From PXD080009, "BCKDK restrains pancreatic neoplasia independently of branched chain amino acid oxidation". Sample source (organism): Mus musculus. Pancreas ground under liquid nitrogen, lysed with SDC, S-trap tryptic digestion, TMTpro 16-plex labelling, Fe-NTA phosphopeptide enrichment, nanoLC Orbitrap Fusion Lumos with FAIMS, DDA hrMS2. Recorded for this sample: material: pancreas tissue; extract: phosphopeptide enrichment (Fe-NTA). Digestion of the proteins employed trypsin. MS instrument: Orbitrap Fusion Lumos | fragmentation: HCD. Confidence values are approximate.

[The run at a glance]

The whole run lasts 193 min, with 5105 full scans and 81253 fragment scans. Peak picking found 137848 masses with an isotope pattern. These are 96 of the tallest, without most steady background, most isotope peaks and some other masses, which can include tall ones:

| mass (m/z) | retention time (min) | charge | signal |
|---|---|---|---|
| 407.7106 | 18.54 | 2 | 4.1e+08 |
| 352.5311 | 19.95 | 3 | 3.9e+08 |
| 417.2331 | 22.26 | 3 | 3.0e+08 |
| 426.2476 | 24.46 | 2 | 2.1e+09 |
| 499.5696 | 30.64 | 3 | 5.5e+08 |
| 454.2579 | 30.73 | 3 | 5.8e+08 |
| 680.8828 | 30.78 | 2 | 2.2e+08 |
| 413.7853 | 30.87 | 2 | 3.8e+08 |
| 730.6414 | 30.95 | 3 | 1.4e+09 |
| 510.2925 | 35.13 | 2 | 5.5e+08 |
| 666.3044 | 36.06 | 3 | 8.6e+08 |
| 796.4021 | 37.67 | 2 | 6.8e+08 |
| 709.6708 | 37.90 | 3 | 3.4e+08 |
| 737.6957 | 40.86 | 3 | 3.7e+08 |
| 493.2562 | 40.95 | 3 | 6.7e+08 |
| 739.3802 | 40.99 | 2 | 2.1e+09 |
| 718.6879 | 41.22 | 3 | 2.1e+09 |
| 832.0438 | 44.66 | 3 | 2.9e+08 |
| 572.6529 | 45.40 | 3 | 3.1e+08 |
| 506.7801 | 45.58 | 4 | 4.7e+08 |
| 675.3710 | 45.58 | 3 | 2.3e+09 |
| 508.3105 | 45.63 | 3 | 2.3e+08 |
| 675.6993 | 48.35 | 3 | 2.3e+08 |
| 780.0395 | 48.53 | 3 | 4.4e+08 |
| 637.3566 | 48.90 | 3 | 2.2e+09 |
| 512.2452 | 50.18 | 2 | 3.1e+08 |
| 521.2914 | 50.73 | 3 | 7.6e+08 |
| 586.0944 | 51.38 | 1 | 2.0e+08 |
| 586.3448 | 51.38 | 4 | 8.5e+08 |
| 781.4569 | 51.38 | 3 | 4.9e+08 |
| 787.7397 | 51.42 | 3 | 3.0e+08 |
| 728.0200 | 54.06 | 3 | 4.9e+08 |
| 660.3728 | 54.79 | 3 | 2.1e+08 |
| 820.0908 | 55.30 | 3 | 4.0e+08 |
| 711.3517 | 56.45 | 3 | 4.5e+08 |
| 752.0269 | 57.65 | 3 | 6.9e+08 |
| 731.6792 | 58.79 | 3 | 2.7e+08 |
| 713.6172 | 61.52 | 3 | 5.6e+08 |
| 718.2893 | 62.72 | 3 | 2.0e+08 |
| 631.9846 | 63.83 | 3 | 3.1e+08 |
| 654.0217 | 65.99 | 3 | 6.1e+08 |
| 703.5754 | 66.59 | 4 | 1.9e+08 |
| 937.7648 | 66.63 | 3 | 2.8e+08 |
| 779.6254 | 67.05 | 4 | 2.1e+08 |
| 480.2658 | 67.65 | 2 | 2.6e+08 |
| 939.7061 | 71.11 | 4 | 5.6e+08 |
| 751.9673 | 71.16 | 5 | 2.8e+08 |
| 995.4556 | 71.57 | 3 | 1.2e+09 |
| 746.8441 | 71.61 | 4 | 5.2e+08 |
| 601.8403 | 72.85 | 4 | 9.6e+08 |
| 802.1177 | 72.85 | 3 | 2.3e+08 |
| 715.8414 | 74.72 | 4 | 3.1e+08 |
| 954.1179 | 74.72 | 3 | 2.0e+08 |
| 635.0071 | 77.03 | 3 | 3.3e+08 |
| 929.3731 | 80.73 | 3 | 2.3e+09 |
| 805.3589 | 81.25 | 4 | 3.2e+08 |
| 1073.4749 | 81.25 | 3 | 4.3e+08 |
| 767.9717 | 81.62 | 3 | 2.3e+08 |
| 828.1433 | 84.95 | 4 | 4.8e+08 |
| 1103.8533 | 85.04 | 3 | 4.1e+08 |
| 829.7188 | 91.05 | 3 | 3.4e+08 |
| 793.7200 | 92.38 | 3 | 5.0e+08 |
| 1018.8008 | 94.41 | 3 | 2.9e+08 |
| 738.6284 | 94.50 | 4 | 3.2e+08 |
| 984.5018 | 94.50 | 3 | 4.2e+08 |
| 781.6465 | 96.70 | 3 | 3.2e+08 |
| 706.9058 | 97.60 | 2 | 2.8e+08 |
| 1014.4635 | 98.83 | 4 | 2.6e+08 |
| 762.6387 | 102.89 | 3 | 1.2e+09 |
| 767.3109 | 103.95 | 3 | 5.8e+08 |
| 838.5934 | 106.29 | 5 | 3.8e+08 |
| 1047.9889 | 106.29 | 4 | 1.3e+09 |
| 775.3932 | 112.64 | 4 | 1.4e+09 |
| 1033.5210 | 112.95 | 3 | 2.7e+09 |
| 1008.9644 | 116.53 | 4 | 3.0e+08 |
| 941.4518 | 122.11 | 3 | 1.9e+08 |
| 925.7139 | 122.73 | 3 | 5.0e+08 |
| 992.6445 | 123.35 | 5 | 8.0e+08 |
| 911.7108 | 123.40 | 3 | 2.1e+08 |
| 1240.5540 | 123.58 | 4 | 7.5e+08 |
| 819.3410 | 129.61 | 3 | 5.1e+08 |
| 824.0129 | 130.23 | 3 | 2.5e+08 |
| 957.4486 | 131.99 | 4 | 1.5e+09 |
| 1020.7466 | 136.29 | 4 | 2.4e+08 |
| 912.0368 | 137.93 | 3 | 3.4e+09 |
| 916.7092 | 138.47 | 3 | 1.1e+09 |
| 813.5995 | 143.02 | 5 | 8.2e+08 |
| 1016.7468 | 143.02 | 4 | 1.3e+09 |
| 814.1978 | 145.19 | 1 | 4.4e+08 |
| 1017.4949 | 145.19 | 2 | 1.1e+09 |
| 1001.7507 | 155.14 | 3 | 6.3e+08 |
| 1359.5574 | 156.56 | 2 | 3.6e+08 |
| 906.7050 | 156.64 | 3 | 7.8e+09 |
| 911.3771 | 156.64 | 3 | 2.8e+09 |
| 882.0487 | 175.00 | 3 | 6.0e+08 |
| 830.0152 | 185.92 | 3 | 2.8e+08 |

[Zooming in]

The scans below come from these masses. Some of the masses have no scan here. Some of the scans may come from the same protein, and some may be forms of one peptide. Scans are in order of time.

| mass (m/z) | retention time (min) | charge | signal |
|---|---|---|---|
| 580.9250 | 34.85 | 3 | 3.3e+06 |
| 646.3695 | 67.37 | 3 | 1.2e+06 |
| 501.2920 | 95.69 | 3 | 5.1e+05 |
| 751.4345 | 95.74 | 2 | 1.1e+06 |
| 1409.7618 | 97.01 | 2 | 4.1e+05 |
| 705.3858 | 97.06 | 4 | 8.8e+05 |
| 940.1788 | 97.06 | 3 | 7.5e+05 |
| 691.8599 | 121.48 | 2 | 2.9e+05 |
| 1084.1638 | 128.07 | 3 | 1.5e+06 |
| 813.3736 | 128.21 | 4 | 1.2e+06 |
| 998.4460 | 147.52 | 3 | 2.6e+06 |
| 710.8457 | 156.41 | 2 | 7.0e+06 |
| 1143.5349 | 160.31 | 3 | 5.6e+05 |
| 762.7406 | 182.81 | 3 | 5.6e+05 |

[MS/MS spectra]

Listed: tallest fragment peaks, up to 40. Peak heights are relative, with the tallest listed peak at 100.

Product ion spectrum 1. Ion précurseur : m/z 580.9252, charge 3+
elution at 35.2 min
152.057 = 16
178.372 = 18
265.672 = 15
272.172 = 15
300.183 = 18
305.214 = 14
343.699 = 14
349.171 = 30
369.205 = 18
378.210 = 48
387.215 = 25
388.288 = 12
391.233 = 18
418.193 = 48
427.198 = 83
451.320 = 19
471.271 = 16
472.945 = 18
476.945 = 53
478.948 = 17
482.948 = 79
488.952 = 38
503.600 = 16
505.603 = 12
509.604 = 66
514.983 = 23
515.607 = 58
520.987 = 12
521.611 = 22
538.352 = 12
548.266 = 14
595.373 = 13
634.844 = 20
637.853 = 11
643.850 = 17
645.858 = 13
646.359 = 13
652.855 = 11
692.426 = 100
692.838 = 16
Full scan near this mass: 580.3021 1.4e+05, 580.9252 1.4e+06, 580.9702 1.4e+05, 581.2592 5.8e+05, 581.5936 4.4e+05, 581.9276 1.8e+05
Top candidate: (tmtpro)-S(ph)RS(ph)SS(ph)PGSK(tmtpro) (confidence 70%) / (tmtpro)-S(ph)RS(ph)S(ph)SPGSK(tmtpro) (confidence 15%) / (tmtpro)-S(ph)RSS(ph)S(ph)PGSK(tmtpro) (confidence 10%)
Identified fragments, taking the likeliest candidate:
b2-H3PO4 2+	265.672
tag ion	305.214
b3-H3PO4 2+	349.171
y1	451.320
y2	538.352
precursor-H3PO4 3+	548.266
y3	595.373
y4	692.426

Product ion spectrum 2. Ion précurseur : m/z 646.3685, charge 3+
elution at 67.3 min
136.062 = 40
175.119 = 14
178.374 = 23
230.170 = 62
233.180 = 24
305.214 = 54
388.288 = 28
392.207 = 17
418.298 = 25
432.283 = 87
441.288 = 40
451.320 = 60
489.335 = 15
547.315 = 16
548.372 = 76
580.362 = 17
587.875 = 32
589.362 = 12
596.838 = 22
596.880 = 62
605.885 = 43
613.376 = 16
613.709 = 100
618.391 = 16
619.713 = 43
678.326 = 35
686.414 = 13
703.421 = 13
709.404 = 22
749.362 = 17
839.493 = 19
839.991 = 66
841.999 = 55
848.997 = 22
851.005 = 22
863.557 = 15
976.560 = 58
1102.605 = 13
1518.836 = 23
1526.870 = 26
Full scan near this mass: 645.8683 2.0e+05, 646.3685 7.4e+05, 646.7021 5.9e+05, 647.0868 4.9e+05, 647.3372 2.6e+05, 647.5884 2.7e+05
Top candidate: (tmtpro)-K(tmtpro)GS(ph)PGLEEK(tmtpro) (confidence 99%)
Identified fragments:
tag ion	305.214
b3-H3PO4 2+	432.283
y1	451.320
y2	580.362
precursor-H3PO4 3+	613.709
y3	709.404
b3-H3PO4	863.557
y6	976.560
y8-H3PO4	1102.605

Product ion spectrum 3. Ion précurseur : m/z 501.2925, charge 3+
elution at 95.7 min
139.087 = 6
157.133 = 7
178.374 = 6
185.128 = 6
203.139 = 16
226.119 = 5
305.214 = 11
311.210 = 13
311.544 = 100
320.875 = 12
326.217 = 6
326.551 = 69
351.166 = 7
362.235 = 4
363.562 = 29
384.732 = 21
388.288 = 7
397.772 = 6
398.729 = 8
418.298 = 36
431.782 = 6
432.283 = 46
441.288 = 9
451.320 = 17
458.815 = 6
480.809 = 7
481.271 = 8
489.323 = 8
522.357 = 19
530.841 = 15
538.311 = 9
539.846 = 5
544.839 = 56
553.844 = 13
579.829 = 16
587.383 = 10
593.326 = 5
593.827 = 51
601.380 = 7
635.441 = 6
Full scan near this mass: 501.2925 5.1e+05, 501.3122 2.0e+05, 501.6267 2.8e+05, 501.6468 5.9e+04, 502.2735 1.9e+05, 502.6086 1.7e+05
Top candidate: (tmtpro)-GK(tmtpro)S(ph)PQLAL (confidence 99%)
Identified fragments:
y2-H2O	185.128
y2	203.139
tag ion	305.214
b1	362.235
b2 2+	397.772
b3-H3PO4 2+	432.283
b4-H3PO4 2+	480.809
b3 2+	481.271
b5-H3PO4 2+	544.839
b5 2+	593.827
b6-H3PO4 2+	601.380

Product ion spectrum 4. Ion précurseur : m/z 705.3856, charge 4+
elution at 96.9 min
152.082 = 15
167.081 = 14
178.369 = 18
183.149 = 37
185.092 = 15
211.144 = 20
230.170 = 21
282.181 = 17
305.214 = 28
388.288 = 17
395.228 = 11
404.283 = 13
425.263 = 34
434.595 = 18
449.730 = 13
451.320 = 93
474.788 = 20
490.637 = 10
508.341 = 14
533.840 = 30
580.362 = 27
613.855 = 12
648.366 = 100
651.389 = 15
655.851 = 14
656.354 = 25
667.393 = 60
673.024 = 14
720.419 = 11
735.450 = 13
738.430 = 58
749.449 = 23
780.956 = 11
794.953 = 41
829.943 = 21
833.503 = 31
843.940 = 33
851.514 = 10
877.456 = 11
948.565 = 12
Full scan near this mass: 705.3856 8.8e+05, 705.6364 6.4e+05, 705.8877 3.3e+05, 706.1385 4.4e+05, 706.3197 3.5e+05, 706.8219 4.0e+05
Top candidate: (tmtpro)-VETK(tmtpro)C(cam)S(ph)PPVPSPLASEK(tmtpro) (confidence 99%)
Identified fragments:
PS-H2O internal	167.081
PL-CO internal	183.149
PS internal	185.092
PL internal	211.144
PLA internal	282.181
tag ion	305.214
PSPL internal	395.228
b1	404.283
y1	451.320
y6 2+	474.788
b4 2+	533.840
y2	580.362
b5 2+	613.855
b6-H3PO4 2+	648.366
y3	667.393
y4-H2O	720.419
y4	738.430
b9-H3PO4 2+	794.953
y5-H2O	833.503
b9 2+	843.940
y5	851.514
y6	948.565

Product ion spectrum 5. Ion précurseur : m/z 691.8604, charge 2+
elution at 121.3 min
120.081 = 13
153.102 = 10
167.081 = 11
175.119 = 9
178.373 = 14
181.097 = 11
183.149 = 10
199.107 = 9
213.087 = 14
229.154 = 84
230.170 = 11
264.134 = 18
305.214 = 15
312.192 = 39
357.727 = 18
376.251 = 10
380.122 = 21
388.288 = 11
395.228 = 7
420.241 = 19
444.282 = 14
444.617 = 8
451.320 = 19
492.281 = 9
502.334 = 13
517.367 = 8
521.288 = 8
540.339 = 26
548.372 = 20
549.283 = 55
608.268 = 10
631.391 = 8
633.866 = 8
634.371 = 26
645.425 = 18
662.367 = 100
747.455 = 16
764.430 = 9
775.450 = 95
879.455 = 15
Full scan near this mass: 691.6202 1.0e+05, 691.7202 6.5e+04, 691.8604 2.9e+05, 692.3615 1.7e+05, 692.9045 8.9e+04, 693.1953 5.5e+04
Top candidate: (tmtpro)-DEILPTT(ph)PI (confidence 95%)
Identified fragments:
PT-H2O internal	181.097
PT internal	199.107
y2	229.154
tag ion	305.214
y3-H3PO4	312.192
PTT(ph) internal	380.122
b1	420.241
a2	521.288
b2	549.283
y5	608.268
a3	634.371
b3	662.367
a4	747.455
b4	775.450

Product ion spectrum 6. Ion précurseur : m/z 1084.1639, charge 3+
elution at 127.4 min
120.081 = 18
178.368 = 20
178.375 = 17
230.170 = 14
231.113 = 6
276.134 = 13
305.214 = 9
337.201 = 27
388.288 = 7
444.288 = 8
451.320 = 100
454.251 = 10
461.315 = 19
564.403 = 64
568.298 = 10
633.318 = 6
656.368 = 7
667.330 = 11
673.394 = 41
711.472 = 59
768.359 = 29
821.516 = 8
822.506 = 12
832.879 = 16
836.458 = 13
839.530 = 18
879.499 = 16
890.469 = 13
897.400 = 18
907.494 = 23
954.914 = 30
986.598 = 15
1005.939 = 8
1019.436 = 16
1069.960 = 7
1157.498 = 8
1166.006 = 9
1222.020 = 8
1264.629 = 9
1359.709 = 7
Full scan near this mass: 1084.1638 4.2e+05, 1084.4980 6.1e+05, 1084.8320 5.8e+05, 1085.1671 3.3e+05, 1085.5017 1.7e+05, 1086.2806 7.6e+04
Top candidate: (tmtpro)-RPDYAPMES(ph)SDEEDEEFQFIK(tmtpro) (confidence 90%) / (tmtpro)-RPDYAPMESS(ph)DEEDEEFQFIK(tmtpro) (confidence 5%)
Identified fragments, taking the likeliest candidate:
imm. F	120.081
FQ internal	276.134
tag ion	305.214
b3 2+	337.201
y1	451.320
b5 2+	454.251
b1	461.315
y2	564.403
b7 2+	568.298
b3-NH3	656.368
b9-H3PO4 2+	667.330
b3	673.394
y3	711.472
b11-H3PO4 2+	768.359
y4-H2O	821.516
y4-NH3	822.506
b12-H3PO4 2+	832.879
b4	836.458
y4	839.530
a5	879.499
b5-NH3	890.469
b13-H3PO4 2+	897.400
b5	907.494
b14-H3PO4 2+	954.914
y5	986.598
b15-H3PO4 2+	1019.436
b17-H3PO4 2+	1157.498
b8	1264.629
y8	1359.709

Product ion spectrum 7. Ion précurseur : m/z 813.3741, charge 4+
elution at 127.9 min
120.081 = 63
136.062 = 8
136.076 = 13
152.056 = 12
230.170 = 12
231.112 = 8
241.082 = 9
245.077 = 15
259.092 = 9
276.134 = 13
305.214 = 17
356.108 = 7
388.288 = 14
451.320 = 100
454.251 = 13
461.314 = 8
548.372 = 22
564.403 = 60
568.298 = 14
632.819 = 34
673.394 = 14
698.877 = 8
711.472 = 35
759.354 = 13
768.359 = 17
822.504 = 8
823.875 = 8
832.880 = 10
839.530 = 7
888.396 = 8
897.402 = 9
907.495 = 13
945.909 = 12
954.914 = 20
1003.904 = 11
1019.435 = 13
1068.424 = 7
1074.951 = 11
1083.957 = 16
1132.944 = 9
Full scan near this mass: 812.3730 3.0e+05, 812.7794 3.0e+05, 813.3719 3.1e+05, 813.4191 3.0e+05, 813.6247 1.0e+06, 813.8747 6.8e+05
The same neutral mass as scan 6, at another charge and at about the same time. A modification may sit on another residue here, which would move the fragments between the two sites. Shared peaks include that scan's b3, b5, b5 2+, b7 2+, y1, y2, y3 and y4.
Top candidate: (tmtpro)-RPDYAPMESS(ph)DEEDEEFQFIK(tmtpro) (confidence 55%) / (tmtpro)-RPDYAPMES(ph)SDEEDEEFQFIK(tmtpro) (confidence 45%)
Identified fragments, taking the likeliest candidate:
imm. F	120.081
imm. Y	136.076
EE-H2O internal	241.082
DE internal	245.077
EE internal	259.092
FQ internal	276.134
tag ion	305.214
y1	451.320
b5 2+	454.251
b1	461.314
y2	564.403
b7 2+	568.298
b8 2+	632.819
b3	673.394
y3	711.472
b11-H3PO4 2+	768.359
y4-NH3	822.504
b12-H3PO4 2+	832.880
y4	839.530
b13-H3PO4 2+	897.402
b5	907.495
b14-H3PO4 2+	954.914
b14 2+	1003.904
b15-H3PO4 2+	1019.435
b15 2+	1068.424
b16-H3PO4 2+	1083.957
b16 2+	1132.944

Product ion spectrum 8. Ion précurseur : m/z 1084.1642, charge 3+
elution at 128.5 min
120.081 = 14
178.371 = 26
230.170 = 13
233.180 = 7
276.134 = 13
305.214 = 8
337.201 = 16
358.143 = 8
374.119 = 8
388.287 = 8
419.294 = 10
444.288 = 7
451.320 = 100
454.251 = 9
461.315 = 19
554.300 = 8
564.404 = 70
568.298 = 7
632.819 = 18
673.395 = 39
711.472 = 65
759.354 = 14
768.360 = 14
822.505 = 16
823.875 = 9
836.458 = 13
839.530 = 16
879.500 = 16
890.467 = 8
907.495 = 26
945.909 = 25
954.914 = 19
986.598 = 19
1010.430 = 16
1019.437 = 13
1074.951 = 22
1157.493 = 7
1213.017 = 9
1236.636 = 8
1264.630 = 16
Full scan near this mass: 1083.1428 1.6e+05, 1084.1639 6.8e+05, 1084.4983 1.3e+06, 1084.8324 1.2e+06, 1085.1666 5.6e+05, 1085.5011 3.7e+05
Same precursor as scan 6. A modification may sit on another residue here, which would move the fragments between the two sites. Shared peaks include scan 6's b5 2+, b7 2+, b8, y1, y2, y3, y4 and y5.
Top candidate: (tmtpro)-RPDYAPMESS(ph)DEEDEEFQFIK(tmtpro) (confidence 65%) / (tmtpro)-RPDYAPMES(ph)SDEEDEEFQFIK(tmtpro) (confidence 35%)
Identified fragments, taking the likeliest candidate:
imm. F	120.081
FQ internal	276.134
tag ion	305.214
b3 2+	337.201
PME internal	358.143
DEE internal	374.119
y1	451.320
b5 2+	454.251
b1	461.315
y2	564.404
b7 2+	568.298
b8 2+	632.819
b3	673.395
y3	711.472
b11-H3PO4 2+	768.360
y4-NH3	822.505
b4	836.458
y4	839.530
a5	879.500
b5-NH3	890.467
b5	907.495
b14-H3PO4 2+	954.914
y5	986.598
b15-H3PO4 2+	1019.437
b17-H3PO4 2+	1157.493
a8	1236.636
b8	1264.630

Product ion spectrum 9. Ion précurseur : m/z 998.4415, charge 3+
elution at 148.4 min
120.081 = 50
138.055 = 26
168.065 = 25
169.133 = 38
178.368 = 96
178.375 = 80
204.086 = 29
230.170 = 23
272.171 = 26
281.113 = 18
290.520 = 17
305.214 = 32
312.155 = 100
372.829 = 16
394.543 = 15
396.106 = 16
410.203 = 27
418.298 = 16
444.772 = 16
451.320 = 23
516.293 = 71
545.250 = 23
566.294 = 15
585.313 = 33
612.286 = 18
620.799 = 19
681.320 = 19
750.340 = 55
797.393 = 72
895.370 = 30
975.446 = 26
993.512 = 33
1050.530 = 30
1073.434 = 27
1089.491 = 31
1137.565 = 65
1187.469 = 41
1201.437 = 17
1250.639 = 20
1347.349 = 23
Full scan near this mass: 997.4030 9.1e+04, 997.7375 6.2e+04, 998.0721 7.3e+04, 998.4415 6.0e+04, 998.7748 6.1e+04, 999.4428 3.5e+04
Top candidate: (tmtpro)-TC(cam)DS(ph)PQNPVDFISGPVPDS(ph)PFPR (confidence 99%)
Identified fragments:
imm. F	120.081
y2	272.171
tag ion	305.214
PVD internal	312.155
y4	516.293
b2	566.294
y5-H3PO4	585.313
b3	681.320
b4-H3PO4	750.340
y7-H3PO4	797.393
y7	895.370
b6-H3PO4	975.446
y9-H3PO4	993.512
y10-H3PO4	1050.530
b6	1073.434
b7-H3PO4	1089.491
y11-H3PO4	1137.565
b7	1187.469

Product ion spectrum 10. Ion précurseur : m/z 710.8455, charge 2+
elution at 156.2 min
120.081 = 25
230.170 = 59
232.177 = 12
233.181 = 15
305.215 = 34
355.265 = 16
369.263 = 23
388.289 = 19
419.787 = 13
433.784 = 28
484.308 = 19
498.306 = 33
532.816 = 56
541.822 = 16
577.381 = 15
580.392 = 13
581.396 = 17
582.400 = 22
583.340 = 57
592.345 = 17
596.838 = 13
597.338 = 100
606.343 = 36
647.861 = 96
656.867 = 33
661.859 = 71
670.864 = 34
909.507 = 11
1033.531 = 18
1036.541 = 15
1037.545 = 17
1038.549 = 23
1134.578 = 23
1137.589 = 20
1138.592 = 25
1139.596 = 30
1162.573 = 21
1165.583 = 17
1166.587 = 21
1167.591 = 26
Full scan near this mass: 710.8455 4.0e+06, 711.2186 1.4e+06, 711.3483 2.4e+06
Top candidate: no reliable match

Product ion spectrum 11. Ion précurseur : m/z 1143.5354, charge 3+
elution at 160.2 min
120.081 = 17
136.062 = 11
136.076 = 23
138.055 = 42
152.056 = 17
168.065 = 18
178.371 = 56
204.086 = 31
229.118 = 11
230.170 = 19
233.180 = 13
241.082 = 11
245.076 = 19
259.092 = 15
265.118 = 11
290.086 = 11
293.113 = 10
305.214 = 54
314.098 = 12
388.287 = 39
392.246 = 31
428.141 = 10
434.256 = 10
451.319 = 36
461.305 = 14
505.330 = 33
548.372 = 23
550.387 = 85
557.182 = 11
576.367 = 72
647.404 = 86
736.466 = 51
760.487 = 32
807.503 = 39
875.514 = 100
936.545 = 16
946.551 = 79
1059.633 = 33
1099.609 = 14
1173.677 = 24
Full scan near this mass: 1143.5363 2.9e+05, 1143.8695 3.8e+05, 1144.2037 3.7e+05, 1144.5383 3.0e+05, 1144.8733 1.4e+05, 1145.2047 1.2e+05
Top candidate: (tmtpro)-SLAALDALNT(ph)DDENDEEEYEAWK(tmtpro)V (confidence 95%)
Identified fragments:
imm. Y	136.076
LD internal	229.118
EE-H2O internal	241.082
DE internal	245.076
EE internal	259.092
EY-CO internal	265.118
EY internal	293.113
tag ion	305.214
b1	392.246
b2	505.330
a3	548.372
y2	550.387
b3	576.367
b4	647.404
y3	736.466
b5	760.487
y4	807.503
b6	875.514
y5	936.545
b7	946.551
b8	1059.633
y6	1099.609
b9	1173.677

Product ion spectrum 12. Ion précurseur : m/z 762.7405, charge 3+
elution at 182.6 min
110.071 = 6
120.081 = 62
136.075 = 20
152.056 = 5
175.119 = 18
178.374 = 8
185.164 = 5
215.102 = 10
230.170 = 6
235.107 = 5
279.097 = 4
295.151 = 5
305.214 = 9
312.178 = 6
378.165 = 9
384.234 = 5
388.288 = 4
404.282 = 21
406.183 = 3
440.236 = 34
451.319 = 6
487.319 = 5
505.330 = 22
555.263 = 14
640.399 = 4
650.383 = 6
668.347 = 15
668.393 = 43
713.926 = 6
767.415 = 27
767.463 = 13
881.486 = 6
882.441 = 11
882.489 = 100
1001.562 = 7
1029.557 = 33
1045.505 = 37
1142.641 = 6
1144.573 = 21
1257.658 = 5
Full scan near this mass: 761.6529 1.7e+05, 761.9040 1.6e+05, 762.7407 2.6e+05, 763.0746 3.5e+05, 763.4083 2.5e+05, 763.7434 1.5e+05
Top candidate: (tmtpro)-VTYVDFLVYDVLDQHR (confidence 99%)
Identified fragments:
imm. H	110.071
imm. F	120.081
imm. Y	136.075
y1	175.119
VD internal	215.102
YD internal	279.097
y2-NH3	295.151
tag ion	305.214
y2	312.178
YVD internal	378.165
b1	404.282
y3	440.236
b2-H2O	487.319
b2	505.330
y4	555.263
a3	640.399
b3-H2O	650.383
y5	668.347
b3	668.393
y6	767.415
b4	767.463
y7	882.441
b5	882.489
a6	1001.562
b6	1029.557
y8	1045.505
b7	1142.641
y9	1144.573
y10	1257.658

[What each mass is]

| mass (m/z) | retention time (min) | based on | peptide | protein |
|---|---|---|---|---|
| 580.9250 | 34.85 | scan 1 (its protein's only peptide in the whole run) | (tmtpro)-S(ph)RS(ph)SS(ph)PGSK(tmtpro) (site uncertain) | Ddx46 (rests on one peptide) |
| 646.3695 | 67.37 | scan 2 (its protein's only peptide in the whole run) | (tmtpro)-K(tmtpro)GS(ph)PGLEEK(tmtpro) | Dok2 (rests on one peptide) |
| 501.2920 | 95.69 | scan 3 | (tmtpro)-GK(tmtpro)S(ph)PQLAL | Ubxn6 |
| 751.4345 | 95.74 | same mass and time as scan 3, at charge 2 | (tmtpro)-GK(tmtpro)S(ph)PQLAL | Ubxn6 |
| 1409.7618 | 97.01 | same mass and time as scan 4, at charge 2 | (tmtpro)-VETK(tmtpro)C(cam)S(ph)PPVPSPLASEK(tmtpro) | Usp10 |
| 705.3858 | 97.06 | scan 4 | (tmtpro)-VETK(tmtpro)C(cam)S(ph)PPVPSPLASEK(tmtpro) | Usp10 |
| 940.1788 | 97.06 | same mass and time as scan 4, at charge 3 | (tmtpro)-VETK(tmtpro)C(cam)S(ph)PPVPSPLASEK(tmtpro) | Usp10 |
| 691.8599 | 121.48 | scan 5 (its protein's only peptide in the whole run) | (tmtpro)-DEILPTT(ph)PI | Rps3 (rests on one peptide) |
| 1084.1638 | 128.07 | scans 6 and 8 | (tmtpro)-RPDYAPMES(ph)SDEEDEEFQFIK(tmtpro) (site uncertain) | Mfap1a |
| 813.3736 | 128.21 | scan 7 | (tmtpro)-RPDYAPMESS(ph)DEEDEEFQFIK(tmtpro) (site uncertain) | Mfap1a |
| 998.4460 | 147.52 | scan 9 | (tmtpro)-TC(cam)DS(ph)PQNPVDFISGPVPDS(ph)PFPR | Usp10 |
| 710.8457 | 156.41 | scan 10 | unknown | - |
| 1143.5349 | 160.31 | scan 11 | (tmtpro)-SLAALDALNT(ph)DDENDEEEYEAWK(tmtpro)V | Mfap1a |
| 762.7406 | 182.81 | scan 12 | (tmtpro)-VTYVDFLVYDVLDQHR | Gstm2 |

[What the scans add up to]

- Scans 4 and 9: 2 peptides of Ubiquitin carboxyl-terminal hydrolase 10 (Usp10, P52479). These scans cover residues 205-227 and 354-370 of its 792 residues.
- Scans 6, 7, 8 and 11: 2 peptides of Microfibrillar-associated protein 1A (Mfap1a, C0HKD8). These scans cover residues 44-64 and 258-281 of its 439 residues.